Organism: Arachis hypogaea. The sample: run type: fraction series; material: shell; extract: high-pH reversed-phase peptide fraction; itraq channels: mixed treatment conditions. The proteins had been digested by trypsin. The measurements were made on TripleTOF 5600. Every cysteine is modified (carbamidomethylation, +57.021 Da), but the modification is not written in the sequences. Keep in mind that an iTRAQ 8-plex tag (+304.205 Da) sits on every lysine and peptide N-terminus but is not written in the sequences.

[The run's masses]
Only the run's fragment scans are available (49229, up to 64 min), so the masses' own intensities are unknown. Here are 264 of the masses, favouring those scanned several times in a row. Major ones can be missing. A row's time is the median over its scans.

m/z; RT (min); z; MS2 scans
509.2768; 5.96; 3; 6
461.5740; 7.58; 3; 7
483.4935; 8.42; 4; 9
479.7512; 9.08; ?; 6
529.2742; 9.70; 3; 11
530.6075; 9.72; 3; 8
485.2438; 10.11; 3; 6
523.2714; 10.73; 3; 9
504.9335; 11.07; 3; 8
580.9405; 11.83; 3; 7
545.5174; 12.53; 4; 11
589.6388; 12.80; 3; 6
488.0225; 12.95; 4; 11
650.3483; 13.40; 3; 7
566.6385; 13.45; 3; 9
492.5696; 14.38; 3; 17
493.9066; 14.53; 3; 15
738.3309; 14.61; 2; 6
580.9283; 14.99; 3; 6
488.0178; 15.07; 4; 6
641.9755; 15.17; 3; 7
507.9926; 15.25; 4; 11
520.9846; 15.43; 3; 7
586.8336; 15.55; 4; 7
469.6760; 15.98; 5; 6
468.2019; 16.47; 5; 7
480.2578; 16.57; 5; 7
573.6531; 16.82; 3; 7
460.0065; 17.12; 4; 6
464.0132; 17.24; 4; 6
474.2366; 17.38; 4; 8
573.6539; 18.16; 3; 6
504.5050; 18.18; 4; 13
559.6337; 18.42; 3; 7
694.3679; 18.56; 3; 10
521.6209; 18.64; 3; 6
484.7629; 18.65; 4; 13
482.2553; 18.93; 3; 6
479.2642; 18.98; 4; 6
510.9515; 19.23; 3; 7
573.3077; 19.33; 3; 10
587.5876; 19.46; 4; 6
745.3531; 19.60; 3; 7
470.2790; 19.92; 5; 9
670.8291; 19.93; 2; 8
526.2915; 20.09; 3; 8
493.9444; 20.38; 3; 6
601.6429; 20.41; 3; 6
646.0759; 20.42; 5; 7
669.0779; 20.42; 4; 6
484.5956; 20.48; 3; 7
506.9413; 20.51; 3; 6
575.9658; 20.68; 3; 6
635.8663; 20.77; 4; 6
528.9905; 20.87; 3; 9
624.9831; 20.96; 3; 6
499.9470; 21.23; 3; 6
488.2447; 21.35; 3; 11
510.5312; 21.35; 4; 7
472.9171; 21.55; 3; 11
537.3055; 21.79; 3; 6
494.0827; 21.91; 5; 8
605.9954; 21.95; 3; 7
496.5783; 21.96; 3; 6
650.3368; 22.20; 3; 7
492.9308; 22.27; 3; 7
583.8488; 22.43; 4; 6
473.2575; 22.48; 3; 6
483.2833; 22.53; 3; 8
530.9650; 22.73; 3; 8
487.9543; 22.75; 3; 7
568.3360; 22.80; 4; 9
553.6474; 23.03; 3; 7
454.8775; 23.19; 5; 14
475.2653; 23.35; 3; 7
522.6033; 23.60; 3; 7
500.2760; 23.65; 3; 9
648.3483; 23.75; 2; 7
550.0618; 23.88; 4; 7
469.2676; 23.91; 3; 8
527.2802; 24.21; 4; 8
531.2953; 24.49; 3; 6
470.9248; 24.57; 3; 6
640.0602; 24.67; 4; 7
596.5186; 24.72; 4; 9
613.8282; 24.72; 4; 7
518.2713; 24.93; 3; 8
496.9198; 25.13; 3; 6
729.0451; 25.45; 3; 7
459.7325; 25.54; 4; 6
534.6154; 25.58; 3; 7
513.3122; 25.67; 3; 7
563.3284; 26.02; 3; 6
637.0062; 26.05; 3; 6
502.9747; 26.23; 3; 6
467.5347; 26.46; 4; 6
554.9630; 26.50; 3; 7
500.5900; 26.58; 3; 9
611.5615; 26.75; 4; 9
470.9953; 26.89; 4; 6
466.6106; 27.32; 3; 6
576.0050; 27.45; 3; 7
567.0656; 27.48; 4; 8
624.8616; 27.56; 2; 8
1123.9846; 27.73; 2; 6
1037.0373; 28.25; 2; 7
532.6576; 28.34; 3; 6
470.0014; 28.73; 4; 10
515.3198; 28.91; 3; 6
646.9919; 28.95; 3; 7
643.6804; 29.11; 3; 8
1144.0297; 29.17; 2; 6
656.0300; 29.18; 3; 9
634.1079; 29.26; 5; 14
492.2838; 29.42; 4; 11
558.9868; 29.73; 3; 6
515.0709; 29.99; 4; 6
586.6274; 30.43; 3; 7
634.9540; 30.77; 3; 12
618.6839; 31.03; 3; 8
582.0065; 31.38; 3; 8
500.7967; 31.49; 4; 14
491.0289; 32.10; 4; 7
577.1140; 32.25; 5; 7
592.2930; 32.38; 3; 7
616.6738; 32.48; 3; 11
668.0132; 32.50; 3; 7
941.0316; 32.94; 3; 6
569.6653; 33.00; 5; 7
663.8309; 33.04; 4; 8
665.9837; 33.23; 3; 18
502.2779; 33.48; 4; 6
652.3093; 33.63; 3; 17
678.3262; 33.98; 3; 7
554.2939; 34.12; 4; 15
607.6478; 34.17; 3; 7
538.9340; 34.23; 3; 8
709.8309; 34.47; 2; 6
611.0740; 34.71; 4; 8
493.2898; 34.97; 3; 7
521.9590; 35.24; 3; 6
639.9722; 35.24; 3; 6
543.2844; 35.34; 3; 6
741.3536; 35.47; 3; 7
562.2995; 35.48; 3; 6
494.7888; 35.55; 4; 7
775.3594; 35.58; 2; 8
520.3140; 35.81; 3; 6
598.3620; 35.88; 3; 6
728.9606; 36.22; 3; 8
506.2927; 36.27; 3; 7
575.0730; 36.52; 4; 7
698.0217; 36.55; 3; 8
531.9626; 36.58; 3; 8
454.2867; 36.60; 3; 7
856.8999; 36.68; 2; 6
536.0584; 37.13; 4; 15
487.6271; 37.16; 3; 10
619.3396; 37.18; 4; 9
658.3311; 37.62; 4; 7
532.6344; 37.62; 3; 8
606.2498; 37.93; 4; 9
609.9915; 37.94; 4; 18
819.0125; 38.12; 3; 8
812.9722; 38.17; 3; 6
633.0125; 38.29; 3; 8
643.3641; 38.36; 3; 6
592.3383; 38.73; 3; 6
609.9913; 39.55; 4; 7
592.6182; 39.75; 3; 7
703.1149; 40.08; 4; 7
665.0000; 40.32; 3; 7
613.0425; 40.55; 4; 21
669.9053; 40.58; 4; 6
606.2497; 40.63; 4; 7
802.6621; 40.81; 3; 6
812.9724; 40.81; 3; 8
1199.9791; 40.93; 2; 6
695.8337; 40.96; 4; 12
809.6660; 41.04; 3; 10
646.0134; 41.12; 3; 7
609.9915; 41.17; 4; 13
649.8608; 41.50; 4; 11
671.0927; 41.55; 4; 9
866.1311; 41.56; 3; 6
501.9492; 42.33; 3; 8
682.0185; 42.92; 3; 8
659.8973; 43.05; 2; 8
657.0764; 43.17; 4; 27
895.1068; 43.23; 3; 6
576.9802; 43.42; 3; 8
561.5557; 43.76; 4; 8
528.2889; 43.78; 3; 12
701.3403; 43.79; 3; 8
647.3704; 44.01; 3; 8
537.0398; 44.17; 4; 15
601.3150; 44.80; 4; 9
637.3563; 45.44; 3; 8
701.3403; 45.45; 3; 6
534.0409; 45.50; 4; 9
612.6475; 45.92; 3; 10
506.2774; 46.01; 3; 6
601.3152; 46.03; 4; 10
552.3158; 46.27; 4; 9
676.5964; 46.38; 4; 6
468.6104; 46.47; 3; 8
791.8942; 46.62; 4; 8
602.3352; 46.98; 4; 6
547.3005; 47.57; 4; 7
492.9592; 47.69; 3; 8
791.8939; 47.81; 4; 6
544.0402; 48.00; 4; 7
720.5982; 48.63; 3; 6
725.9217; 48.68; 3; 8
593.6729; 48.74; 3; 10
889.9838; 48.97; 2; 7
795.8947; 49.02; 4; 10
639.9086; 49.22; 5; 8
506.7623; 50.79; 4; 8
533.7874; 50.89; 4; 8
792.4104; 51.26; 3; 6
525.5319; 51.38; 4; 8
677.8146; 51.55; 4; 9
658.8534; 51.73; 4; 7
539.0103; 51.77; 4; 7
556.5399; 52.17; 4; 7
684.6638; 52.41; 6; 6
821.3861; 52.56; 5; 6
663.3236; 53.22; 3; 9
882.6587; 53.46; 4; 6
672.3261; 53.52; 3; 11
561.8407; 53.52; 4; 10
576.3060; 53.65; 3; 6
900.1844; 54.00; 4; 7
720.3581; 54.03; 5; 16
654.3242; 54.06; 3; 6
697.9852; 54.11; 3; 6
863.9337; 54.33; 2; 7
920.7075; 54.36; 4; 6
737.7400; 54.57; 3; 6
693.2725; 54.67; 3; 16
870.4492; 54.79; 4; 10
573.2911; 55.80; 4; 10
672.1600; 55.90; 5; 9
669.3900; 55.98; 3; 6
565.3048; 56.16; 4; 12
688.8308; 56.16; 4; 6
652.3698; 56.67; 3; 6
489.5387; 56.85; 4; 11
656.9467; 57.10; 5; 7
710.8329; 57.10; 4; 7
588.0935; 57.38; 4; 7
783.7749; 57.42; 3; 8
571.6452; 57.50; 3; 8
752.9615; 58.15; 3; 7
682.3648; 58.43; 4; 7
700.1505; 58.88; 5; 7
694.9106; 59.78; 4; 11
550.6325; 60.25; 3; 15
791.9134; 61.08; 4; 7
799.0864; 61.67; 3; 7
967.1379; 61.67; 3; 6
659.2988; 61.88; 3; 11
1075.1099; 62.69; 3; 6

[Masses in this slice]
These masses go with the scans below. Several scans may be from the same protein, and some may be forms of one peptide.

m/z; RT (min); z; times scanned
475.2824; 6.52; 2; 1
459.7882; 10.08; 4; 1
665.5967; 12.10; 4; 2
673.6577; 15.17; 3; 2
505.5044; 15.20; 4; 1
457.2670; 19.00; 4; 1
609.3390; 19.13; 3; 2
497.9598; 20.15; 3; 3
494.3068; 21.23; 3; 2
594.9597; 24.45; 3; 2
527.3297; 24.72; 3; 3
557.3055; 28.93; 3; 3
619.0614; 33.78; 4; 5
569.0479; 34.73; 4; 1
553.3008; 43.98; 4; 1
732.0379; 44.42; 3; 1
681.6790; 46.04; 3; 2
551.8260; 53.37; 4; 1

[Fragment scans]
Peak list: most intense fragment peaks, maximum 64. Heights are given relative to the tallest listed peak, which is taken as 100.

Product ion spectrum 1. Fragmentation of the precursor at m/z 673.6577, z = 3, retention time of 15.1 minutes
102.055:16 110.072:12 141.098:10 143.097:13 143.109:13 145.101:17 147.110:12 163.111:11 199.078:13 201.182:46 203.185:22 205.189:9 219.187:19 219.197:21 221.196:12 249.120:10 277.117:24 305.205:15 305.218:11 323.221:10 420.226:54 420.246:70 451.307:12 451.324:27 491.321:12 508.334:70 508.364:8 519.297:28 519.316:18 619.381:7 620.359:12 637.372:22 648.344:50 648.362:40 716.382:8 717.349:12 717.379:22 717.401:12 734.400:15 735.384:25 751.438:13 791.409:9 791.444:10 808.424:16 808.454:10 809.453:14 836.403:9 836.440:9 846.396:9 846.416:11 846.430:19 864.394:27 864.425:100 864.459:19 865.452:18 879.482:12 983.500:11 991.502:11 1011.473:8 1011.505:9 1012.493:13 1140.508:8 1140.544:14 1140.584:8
Top hit: DVESEFEAGNEGK
Probability correct: 0.99
Annotated peaks: 102.06 is Imm-E; 249.12 is internal-EF-CO; 277.12 is internal-EF; 305.22 is whole tag; 420.25 is b1; 451.32 is y1; 491.32 is a2; 508.33 is y2; 519.32 is b2; 619.38 is y3-H2O; 620.36 is a3; 637.37 is y3; 648.34 is b3; 717.38 is b4-H2O; 734.40 is y4-NH3; 735.38 is b4; 751.44 is y4; 791.41 is y5-NH3; 808.45 is y5; 836.44 is a5; 846.42 is b5-H2O; 864.43 is b5; 879.48 is y6; 983.50 is a6; 991.50 is y7-NH3; 1011.51 is b6; 1140.54 is b7

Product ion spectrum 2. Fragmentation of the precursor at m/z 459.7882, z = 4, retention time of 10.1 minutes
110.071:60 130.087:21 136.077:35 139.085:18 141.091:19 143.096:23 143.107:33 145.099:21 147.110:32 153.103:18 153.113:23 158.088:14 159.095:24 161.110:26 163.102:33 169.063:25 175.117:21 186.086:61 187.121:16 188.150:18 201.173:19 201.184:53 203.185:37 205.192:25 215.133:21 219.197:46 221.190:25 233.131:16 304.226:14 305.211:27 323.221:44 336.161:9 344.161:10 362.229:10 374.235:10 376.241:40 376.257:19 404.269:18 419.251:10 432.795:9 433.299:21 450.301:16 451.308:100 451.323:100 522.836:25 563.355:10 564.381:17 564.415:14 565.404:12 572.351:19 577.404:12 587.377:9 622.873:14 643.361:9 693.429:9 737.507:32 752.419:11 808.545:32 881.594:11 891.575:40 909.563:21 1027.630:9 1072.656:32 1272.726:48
Top hit: KATYAEIK
Probability correct: 0.99
Annotated peaks: 136.08 is Imm-Y; 305.21 is whole tag; 374.24 is y4-NH3²⁺; 433.30 is y1-H2O; 451.32 is y1; 563.36 is b5-H2O²⁺; 564.42 is y2; 572.35 is b5²⁺; 693.43 is y3; 737.51 is b1; 808.55 is b2; 881.59 is a3; 891.58 is b3-H2O; 909.56 is b3; 1072.66 is b4; 1272.73 is b6

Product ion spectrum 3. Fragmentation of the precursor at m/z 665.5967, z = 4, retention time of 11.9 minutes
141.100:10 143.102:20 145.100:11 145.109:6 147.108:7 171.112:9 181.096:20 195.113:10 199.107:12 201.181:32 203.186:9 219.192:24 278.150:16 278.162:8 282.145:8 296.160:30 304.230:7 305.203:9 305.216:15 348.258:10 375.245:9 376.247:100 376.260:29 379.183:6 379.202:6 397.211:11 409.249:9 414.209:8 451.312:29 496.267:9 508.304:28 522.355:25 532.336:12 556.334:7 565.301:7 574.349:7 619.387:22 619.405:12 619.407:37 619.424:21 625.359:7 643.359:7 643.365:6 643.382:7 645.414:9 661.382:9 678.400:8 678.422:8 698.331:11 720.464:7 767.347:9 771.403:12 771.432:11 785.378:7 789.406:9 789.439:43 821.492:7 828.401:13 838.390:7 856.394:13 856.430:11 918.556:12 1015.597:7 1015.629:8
Top hit: APTSQPPTLSSDSAPPTTPAK
Probability correct: 0.99
Annotated peaks: 278.15 is internal-PPT-H2O; 296.16 is internal-PPT; 305.22 is whole tag; 348.26 is a1; 376.25 is b1; 397.21 is internal-PPTT; 409.25 is internal-PPTL; 451.31 is y1; 508.30 is y7²⁺; 522.36 is y2; 556.33 is b3-H2O; 565.30 is internal-PPTTPA; 574.35 is b3; 619.41 is y3; 643.37 is b4-H2O; 661.38 is b4; 720.46 is y4; 771.43 is b5-H2O; 789.44 is b5; 821.49 is y5; 918.56 is y6; 1015.60 is y7

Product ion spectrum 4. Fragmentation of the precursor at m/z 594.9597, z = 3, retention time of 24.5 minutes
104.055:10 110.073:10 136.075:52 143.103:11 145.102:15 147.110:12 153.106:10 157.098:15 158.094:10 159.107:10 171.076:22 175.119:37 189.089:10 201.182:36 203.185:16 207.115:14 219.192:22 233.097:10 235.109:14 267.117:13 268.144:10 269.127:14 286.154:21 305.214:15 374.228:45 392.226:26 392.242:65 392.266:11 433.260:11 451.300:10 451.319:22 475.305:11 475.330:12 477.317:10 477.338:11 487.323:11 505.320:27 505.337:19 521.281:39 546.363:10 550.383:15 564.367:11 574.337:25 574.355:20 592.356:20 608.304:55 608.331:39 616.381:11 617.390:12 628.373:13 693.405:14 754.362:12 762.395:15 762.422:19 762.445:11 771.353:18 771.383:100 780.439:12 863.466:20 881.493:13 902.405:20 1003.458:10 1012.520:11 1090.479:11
Top hit: SLSTSTMYSFAQR
Probability correct: 0.99
Annotated peaks: 104.06 is Imm-M; 136.08 is Imm-Y; 158.09 is y1-NH3; 171.08 is internal-ST-H2O; 175.12 is y1; 189.09 is internal-ST; 207.12 is internal-SF-CO; 233.10 is internal-TM; 235.11 is internal-SF; 286.15 is y2-NH3; 305.21 is whole tag; 374.23 is y3; 392.24 is b1; 477.34 is a2; 487.32 is b2-H2O; 505.34 is b2; 521.28 is y4; 564.37 is a3; 574.36 is b3-H2O; 592.36 is b3; 608.30 is y5; 693.41 is b4; 754.36 is y6-NH3; 762.42 is b5-H2O; 771.38 is y6; 780.44 is b5; 863.47 is b6-H2O; 881.49 is b6; 902.41 is y7; 1003.46 is y8; 1012.52 is b7; 1090.48 is y9

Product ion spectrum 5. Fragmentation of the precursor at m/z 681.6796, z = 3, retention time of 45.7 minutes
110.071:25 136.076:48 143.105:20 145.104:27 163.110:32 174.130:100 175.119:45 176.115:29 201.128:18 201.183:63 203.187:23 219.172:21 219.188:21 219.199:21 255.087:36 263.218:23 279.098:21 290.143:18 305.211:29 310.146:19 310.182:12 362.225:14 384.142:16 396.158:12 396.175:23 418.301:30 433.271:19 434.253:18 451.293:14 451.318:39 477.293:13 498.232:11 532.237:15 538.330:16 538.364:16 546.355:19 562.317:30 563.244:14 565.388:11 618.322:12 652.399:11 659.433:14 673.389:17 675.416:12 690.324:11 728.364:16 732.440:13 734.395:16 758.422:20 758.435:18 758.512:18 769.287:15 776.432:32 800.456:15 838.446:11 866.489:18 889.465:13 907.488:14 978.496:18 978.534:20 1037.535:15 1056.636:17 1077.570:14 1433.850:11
Top hit: unassigned

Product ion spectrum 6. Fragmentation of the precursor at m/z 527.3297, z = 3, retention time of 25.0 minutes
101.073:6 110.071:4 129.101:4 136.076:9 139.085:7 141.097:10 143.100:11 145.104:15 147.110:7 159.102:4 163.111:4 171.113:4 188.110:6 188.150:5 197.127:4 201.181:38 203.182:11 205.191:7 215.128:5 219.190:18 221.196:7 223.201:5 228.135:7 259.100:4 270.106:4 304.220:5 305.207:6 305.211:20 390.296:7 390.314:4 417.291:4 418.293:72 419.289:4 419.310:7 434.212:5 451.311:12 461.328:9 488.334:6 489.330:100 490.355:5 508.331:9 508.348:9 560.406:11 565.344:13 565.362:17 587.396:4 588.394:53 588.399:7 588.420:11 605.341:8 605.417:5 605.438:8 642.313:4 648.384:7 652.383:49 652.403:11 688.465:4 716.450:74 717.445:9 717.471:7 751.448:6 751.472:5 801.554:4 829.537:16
Top hit: LAVQLVSGGK
Probability correct: 0.99
Annotated peaks: 101.07 is Imm-Q; 171.11 is internal-AV; 228.14 is internal-VQ; 305.21 is whole tag; 390.30 is a1; 418.29 is b1; 451.31 is y1; 461.33 is a2; 489.33 is b2; 508.35 is y2; 560.41 is a3; 565.36 is y3; 588.40 is b3; 652.40 is y4; 688.47 is a4; 716.45 is b4; 717.45 is b4+i; 751.47 is y5; 801.55 is a5; 829.54 is b5

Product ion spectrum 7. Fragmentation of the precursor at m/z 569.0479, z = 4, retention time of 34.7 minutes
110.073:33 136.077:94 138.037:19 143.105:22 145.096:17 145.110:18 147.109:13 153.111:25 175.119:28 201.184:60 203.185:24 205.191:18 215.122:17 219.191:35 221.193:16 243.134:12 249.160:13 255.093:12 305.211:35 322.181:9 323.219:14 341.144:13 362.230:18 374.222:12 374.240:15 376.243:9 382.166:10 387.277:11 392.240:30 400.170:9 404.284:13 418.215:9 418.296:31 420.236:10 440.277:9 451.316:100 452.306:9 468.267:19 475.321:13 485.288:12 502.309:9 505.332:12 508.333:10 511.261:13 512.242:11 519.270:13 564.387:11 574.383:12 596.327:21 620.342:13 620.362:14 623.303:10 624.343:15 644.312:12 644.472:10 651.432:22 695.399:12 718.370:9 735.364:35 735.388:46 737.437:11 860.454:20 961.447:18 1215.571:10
Top hit: SLDDPENASFLESIK
Probability correct: 0.99
Annotated peaks: 305.21 is whole tag; 341.14 is internal-PEN; 392.24 is b1; 451.32 is y1; 505.33 is b2; 564.39 is y2; 620.36 is b3; 651.43 is y3; 735.39 is b4; 961.45 is b6; 1215.57 is b9-H2O

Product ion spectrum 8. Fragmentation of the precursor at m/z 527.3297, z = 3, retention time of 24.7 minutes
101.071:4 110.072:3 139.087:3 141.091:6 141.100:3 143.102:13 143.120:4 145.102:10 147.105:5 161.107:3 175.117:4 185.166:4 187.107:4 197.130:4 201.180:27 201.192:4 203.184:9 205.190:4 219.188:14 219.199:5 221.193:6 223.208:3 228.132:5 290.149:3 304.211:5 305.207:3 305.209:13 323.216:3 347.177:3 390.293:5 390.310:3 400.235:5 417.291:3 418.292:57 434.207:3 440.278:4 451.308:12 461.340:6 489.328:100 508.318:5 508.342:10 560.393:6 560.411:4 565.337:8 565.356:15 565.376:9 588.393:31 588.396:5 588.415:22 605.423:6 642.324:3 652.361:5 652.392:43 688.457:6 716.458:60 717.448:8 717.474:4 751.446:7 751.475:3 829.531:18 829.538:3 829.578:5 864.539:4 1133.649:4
Same precursor as scan 6 and at about the same time. Shared peaks include that scan's b3, b4, b5, y1, y2, y3, y4 and y5.
Top hit: LAVQLVSGGK
Probability correct: 0.99
Annotated peaks: 101.07 is Imm-Q; 187.11 is internal-VS; 228.13 is internal-VQ; 305.21 is whole tag; 390.31 is a1; 418.29 is b1; 440.28 is internal-VQLV; 451.31 is y1; 461.34 is a2; 489.33 is b2; 508.34 is y2; 560.41 is a3; 565.36 is y3; 588.40 is b3; 652.39 is y4; 688.46 is a4; 716.46 is b4; 751.48 is y5; 829.54 is b5; 864.54 is y6

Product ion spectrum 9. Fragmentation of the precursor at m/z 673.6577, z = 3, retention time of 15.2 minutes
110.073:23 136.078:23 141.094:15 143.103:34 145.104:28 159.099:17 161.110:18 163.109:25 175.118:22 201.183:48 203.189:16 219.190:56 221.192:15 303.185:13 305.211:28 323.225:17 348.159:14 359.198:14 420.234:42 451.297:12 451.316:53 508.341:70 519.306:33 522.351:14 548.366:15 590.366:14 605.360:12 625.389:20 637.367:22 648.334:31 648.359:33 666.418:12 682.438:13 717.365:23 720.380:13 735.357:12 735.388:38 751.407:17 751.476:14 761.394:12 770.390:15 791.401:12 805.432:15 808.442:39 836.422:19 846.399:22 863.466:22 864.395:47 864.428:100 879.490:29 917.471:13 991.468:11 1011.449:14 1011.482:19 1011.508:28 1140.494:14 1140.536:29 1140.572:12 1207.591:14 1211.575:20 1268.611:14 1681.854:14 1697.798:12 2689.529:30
The same precursor as scan 1 and at about the same time. Recurring here: that scan's b5, b6, b7, y1, y2, y3, y5 and y6.
Top hit: DVESEFEAGNEGK
Probability correct: 0.99
Annotated peaks: 305.21 is whole tag; 348.16 is internal-FEA; 420.23 is b1; 451.32 is y1; 508.34 is y2; 519.31 is b2; 637.37 is y3; 648.36 is b3; 717.37 is b4-H2O; 735.39 is b4; 751.41 is y4; 791.40 is y5-NH3; 808.44 is y5; 836.42 is a5; 846.40 is b5-H2O; 864.43 is b5; 879.49 is y6; 991.47 is y7-NH3; 1011.48 is b6; 1140.54 is b7; 1211.58 is b8; 1268.61 is b9

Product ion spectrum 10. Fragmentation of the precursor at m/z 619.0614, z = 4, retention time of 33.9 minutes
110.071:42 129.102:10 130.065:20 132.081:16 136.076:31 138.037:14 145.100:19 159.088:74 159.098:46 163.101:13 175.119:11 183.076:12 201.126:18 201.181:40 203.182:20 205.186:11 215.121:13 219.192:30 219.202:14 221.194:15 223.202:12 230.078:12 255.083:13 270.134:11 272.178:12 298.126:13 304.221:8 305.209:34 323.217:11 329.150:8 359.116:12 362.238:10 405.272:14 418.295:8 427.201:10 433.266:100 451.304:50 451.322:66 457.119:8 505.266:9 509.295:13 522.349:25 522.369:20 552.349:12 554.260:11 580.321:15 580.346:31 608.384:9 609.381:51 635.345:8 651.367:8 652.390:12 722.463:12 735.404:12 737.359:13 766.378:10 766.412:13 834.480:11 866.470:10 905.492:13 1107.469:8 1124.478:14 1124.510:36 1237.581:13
Top hit: QFADNEDLQAEWLSAK
Probability correct: 0.99
Annotated peaks: 159.09 is Imm-W; 305.21 is whole tag; 359.12 is internal-DNE; 405.27 is a1; 433.27 is b1; 451.32 is y1; 522.35 is y2; 552.35 is a2; 580.35 is b2; 609.38 is y3; 651.37 is b3; 722.46 is y4; 766.41 is b4; 1107.47 is b7-NH3; 1124.51 is b7; 1237.58 is b8

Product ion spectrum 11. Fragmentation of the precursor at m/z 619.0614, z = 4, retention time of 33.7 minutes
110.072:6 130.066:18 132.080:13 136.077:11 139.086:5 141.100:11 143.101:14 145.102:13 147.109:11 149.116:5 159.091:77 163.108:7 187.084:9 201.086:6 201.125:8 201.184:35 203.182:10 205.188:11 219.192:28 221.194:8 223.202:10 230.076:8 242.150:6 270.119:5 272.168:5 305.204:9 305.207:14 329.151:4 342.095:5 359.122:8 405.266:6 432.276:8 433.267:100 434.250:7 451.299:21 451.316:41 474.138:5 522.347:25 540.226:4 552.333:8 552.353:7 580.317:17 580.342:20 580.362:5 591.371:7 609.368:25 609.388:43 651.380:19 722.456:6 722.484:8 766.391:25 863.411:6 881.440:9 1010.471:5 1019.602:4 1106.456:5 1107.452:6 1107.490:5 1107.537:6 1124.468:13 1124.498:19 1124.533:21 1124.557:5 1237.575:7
The same precursor as scan 10 and at about the same time. Shared peaks include that scan's b1, b2, b3, b7, b8, y1, y2 and y3.
Top hit: QFADNEDLQAEWLSAK
Probability correct: 0.99
Annotated peaks: 159.09 is Imm-W; 201.09 is internal-AE; 201.13 is internal-LS; 230.08 is internal-DN; 242.15 is internal-LQ; 305.20 is y3²⁺; 329.15 is internal-QAE; 359.12 is internal-DNE; 405.27 is a1; 433.27 is b1; 451.32 is y1; 522.35 is y2; 552.35 is a2; 580.34 is b2; 591.37 is y3-H2O; 609.39 is y3; 651.38 is b3; 722.48 is y4; 766.39 is b4; 863.41 is b5-NH3; 1019.60 is y6-H2O; 1107.49 is b7-NH3; 1124.53 is b7; 1237.58 is b8

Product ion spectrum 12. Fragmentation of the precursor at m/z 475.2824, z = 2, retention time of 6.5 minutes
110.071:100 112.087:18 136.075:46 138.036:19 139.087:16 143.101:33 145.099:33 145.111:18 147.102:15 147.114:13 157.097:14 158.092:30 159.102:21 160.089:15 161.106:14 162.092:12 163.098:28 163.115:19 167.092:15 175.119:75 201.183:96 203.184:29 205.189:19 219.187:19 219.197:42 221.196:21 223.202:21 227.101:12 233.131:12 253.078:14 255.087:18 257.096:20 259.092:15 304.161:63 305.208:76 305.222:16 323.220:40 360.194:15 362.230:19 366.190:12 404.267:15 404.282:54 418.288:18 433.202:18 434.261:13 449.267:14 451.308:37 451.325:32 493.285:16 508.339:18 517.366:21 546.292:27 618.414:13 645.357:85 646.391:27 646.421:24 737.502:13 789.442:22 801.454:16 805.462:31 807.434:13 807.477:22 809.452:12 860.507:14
Top hit: none found

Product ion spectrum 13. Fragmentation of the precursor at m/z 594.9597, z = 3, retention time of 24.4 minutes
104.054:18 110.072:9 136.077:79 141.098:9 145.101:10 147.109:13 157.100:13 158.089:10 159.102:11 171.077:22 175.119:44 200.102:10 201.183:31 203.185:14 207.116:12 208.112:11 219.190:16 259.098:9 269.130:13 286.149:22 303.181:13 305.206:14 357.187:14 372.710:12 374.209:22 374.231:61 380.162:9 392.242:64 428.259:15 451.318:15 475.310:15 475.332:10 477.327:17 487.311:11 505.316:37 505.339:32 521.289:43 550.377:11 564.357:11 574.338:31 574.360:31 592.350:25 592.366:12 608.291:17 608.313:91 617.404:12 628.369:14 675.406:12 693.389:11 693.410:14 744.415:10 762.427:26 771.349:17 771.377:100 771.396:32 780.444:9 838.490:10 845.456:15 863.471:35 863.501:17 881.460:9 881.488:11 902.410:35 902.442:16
The same precursor as scan 4 and at about the same time. Shared peaks include scan 4's b4, b5, b6, y1, y4, y5, y6 and y7.
Top hit: SLSTSTMYSFAQR
Probability correct: 0.99
Annotated peaks: 104.05 is Imm-M; 136.08 is Imm-Y; 158.09 is y1-NH3; 175.12 is y1; 200.10 is internal-AQ; 286.15 is y2-NH3; 303.18 is y2; 357.19 is y3-NH3; 374.21 is y3; 392.24 is b1; 477.33 is a2; 487.31 is b2-H2O; 505.34 is b2; 521.29 is y4; 564.36 is a3; 574.36 is b3-H2O; 592.37 is b3; 608.31 is y5; 675.41 is b4-H2O; 693.41 is b4; 762.43 is b5-H2O; 771.38 is y6; 780.44 is b5; 863.47 is b6-H2O; 881.49 is b6; 902.41 is y7

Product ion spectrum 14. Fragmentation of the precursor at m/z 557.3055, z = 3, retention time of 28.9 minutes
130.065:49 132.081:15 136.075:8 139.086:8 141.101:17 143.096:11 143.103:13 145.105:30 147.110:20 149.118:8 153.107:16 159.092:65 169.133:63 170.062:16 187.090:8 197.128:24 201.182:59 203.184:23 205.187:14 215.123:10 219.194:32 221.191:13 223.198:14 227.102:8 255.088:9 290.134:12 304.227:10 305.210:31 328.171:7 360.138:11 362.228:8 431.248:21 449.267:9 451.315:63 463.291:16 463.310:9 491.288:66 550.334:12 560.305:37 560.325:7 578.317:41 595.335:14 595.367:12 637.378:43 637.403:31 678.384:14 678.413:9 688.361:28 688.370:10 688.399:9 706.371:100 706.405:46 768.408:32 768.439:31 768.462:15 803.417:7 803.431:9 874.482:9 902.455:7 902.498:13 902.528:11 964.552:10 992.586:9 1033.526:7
Top hit: WSQPVMWK
Probability correct: 0.99
Annotated peaks: 159.09 is Imm-W; 305.21 is whole tag; 328.17 is internal-PVM; 451.32 is y1; 463.29 is a1; 491.29 is b1; 550.33 is a2; 560.31 is b2-H2O; 578.32 is b2; 637.40 is y2; 678.38 is a3; 688.37 is b3-H2O; 706.37 is b3; 768.44 is y3; 803.43 is b4; 902.50 is b5; 964.55 is y5; 1033.53 is b6

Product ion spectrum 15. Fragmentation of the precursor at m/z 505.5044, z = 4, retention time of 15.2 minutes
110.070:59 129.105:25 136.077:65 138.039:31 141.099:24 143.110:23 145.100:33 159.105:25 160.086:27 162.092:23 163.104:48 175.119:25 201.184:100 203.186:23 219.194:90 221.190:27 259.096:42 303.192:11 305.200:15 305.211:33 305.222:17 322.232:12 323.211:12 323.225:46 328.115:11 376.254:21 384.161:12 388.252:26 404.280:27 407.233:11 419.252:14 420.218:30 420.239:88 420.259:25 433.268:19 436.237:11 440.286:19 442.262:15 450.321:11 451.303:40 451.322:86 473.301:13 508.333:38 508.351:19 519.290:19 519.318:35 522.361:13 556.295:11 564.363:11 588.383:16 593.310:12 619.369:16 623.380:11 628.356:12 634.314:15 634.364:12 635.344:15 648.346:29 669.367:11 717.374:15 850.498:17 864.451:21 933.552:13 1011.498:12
Same neutral mass as scan 1, in a different charge state and at about the same time. The peaks in common include that scan's b1, b2, b3, b6, y1 and y2.
Top hit: DVESEFEAGNEGK
Probability correct: 0.99
Annotated peaks: 305.21 is whole tag; 420.24 is b1; 451.32 is y1; 508.33 is y2; 519.32 is b2; 619.37 is y3-H2O; 634.31 is y9-NH3²⁺; 648.35 is b3; 717.37 is b4-H2O; 864.45 is b5; 1011.50 is b6

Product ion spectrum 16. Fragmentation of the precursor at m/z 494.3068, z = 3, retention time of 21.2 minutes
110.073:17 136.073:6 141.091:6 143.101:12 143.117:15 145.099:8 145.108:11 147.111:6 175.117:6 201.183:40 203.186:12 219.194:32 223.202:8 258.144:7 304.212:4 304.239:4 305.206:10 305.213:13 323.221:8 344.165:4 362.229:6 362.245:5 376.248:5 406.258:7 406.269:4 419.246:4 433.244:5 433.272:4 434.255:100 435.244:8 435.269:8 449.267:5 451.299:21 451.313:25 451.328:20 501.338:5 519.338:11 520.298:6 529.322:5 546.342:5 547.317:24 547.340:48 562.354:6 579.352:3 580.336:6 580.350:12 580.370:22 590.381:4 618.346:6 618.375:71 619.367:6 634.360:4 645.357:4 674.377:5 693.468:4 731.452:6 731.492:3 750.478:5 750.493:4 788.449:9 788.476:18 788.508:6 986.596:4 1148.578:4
Top hit: EIALGLEK
Probability correct: 0.90
Annotated peaks: 305.21 is whole tag; 406.26 is a1; 434.26 is b1; 451.31 is y1; 519.34 is a2; 529.32 is b2-H2O; 547.34 is b2; 562.35 is y2-H2O; 580.37 is y2; 590.38 is a3; 618.38 is b3; 693.47 is y3; 731.45 is b4; 750.48 is y4; 788.48 is b5

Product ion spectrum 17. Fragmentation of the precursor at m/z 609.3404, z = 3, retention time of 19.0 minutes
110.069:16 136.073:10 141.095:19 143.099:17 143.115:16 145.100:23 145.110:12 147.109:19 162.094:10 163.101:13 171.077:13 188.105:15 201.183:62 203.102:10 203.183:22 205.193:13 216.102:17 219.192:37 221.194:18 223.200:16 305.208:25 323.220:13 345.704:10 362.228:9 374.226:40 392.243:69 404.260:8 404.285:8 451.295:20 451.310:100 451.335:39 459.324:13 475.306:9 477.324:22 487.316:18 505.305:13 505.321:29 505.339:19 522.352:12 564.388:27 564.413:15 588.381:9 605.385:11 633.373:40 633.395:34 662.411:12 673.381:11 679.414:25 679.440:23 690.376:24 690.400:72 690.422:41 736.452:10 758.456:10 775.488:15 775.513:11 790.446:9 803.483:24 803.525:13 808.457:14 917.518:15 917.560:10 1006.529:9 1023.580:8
Top hit: SLQGINTEDLK
Probability correct: 0.99
Annotated peaks: 305.21 is whole tag; 392.24 is b1; 451.31 is y1; 477.32 is a2; 487.32 is b2-H2O; 505.32 is b2; 564.41 is y2; 605.39 is a3; 633.40 is b3; 662.41 is y3-NH3; 673.38 is b4-NH3; 679.44 is y3; 690.40 is b4; 775.49 is a5; 790.45 is y4-H2O; 803.48 is b5; 808.46 is y4; 917.52 is b6; 1006.53 is y6-NH3; 1023.58 is y6

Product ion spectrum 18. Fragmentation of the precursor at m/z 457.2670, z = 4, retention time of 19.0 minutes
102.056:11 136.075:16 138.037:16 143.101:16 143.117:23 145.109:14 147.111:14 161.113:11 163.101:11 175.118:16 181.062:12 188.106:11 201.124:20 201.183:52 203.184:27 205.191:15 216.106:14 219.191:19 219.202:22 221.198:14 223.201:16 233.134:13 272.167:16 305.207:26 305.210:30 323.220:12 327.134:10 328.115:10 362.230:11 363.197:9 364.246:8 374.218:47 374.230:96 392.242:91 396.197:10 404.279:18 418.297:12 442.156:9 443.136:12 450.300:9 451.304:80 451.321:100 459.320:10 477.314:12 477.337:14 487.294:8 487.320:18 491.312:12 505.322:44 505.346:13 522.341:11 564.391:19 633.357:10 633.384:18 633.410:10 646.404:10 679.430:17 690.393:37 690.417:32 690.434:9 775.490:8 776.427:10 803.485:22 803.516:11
Same neutral mass as scan 17, in a different charge state and at about the same time. Shared peaks include scan 17's b1, b2, b3, b5, y1 and y3.
Top hit: SLQGINTEDLK
Probability correct: 0.99
Annotated peaks: 102.06 is Imm-E; 305.21 is whole tag; 364.25 is a1; 392.24 is b1; 451.32 is y1; 477.34 is a2; 487.32 is b2-H2O; 505.32 is b2; 564.39 is y2; 633.38 is b3; 679.43 is y3; 690.42 is b4; 775.49 is a5; 803.49 is b5

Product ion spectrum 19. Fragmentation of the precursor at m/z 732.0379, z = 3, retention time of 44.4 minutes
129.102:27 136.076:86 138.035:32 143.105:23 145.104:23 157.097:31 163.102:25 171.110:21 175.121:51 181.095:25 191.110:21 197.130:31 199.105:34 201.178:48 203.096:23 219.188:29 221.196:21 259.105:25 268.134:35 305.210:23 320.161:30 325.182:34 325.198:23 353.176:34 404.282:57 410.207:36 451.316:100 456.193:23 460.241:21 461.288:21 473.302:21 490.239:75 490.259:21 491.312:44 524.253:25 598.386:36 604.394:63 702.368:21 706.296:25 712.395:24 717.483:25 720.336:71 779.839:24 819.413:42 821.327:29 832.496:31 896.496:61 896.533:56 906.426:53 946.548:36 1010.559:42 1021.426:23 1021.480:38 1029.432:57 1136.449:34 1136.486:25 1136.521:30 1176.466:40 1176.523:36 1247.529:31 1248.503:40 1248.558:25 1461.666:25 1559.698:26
Top hit: VSIIDNLDNSVMEAVDR
Probability correct: 0.99
Annotated peaks: 175.12 is y1; 305.21 is whole tag; 404.28 is b1; 410.21 is y7²⁺; 460.24 is y4; 473.30 is b2-H2O; 491.31 is b2; 604.39 is b3; 717.48 is b4; 720.34 is y6; 819.41 is y7; 832.50 is b5; 906.43 is y8; 946.55 is b6; 1248.56 is y11

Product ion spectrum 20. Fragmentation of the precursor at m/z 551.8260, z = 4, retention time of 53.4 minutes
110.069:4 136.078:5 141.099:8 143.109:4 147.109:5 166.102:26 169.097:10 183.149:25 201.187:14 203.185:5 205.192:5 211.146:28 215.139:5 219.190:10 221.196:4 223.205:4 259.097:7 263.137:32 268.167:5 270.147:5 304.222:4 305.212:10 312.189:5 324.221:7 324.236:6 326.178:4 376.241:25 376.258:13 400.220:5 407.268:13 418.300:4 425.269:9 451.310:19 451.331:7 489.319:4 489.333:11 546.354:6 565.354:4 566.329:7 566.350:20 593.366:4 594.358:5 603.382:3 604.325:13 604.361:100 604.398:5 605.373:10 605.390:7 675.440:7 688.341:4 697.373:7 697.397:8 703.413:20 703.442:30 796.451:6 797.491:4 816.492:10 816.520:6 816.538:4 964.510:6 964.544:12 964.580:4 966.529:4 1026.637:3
Top hit: AIDVIPLLTPAVMDK
Probability correct: 0.99
Annotated peaks: 268.17 is internal-PAV; 270.15 is internal-TPA; 305.21 is whole tag; 312.19 is internal-LTP; 376.26 is b1; 451.31 is y1; 489.33 is b2; 566.35 is y2; 593.37 is internal-PLLTPA; 604.36 is b3; 605.37 is b3+i; 675.44 is a4; 697.40 is y3; 703.44 is b4; 796.45 is y4; 816.52 is b5; 964.54 is y6; 1026.64 is b7

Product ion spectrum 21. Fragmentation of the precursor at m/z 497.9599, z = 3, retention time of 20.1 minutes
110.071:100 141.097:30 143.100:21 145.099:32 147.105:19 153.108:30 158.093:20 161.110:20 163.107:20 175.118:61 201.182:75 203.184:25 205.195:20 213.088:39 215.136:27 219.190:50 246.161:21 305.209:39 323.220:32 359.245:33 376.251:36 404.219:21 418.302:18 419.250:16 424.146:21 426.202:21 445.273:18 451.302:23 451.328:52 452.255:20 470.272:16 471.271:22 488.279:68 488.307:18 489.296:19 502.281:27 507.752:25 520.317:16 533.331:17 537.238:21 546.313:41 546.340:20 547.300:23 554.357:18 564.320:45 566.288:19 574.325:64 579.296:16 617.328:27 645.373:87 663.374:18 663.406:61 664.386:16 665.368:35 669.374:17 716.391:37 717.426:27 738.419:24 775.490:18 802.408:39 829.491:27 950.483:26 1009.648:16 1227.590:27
Top hit: ASTVIAAGLTQR
Probability correct: 0.99
Annotated peaks: 158.09 is y1-NH3; 175.12 is y1; 305.21 is whole tag; 376.25 is b1; 404.22 is y3; 445.27 is b2-H2O; 546.31 is b3-H2O; 564.32 is b3; 574.33 is y5; 645.37 is y6; 663.41 is b4; 716.39 is y7; 829.49 is y8

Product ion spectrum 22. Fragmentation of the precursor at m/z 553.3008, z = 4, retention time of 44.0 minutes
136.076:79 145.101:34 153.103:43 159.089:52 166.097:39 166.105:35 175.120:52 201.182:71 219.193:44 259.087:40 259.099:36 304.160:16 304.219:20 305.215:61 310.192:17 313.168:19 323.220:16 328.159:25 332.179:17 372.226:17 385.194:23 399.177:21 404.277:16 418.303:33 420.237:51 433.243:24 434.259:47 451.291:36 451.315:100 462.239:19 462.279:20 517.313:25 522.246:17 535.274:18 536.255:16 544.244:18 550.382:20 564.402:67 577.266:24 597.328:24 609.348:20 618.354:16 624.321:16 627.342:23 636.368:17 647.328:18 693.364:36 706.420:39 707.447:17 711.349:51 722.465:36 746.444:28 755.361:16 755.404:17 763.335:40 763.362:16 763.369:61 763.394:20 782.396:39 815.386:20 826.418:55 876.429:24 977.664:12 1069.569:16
Top hit: EYTGAPYFAAISALK
Probability correct: 0.99
Annotated peaks: 136.08 is Imm-Y; 305.22 is whole tag; 434.26 is b1; 451.32 is y1; 564.40 is y2; 597.33 is b2; 722.47 is y4; 755.40 is b4; 826.42 is b5; 977.66 is y7

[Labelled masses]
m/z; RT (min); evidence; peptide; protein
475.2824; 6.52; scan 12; not assigned; -
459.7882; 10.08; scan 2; KATYAEIK; a variant or close relative of Glyceraldehyde-3-phosphate dehydrogenase (A0A444XWG6)
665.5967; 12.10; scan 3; APTSQPPTLSSDSAPPTTPAK; Eukaryotic translation initiation factor 4G (A0A444YTF1)
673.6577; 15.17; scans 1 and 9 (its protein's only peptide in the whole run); DVESEFEAGNEGK; ACB domain-containing protein (A0A445BKI9) (rests on one peptide)
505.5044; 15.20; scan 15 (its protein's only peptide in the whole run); DVESEFEAGNEGK; ACB domain-containing protein (A0A445BKI9) (rests on one peptide)
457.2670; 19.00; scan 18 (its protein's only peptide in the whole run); SLQGINTEDLK; RWD domain-containing protein (A0A6B9V3T5) (rests on one peptide)
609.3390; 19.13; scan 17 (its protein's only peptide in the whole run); SLQGINTEDLK; RWD domain-containing protein (A0A6B9V3T5) (rests on one peptide)
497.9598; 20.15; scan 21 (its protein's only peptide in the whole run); ASTVIAAGLTQR; SBP-type domain-containing protein (A0A445ADH6) (rests on one peptide)
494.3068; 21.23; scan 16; EIALGLEK; Glycosyltransferase (A0A444ZVQ8)
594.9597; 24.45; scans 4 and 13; SLSTSTMYSFAQR; FAM86 N-terminal domain-containing protein (A0A445CNL7)
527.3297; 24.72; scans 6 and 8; LAVQLVSGGK; D-3-phosphoglycerate dehydrogenase (A0A444ZB77)
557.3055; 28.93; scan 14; WSQPVMWK; Alpha-1,4 glucan phosphorylase (A0A445AN05)
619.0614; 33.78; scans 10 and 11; QFADNEDLQAEWLSAK; Alpha-1,4 glucan phosphorylase (A0A445AN05)
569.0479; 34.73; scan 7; SLDDPENASFLESIK; UBX domain-containing protein (A0A445AXX4)
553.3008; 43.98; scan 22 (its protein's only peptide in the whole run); EYTGAPYFAAISALK; ATP-dependent (S)-NAD(P)H-hydrate dehydratase (A0A445B9V8) (rests on one peptide)
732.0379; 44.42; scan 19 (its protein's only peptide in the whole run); VSIIDNLDNSVMEAVDR; UDP-glucose 4-epimerase (A0A445DTQ4) (rests on one peptide)
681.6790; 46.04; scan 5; not assigned; -
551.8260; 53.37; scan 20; AIDVIPLLTPAVMDK; Probable voltage-gated potassium channel subunit beta (A0A445AHB6)

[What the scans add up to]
- Scans 10, 11 and 14: 2 peptides of Alpha-1,4 glucan phosphorylase (Ahy_B01g051884, A0A445AN05). These scans cover residues 398-405 and 536-551 of its 850 residues.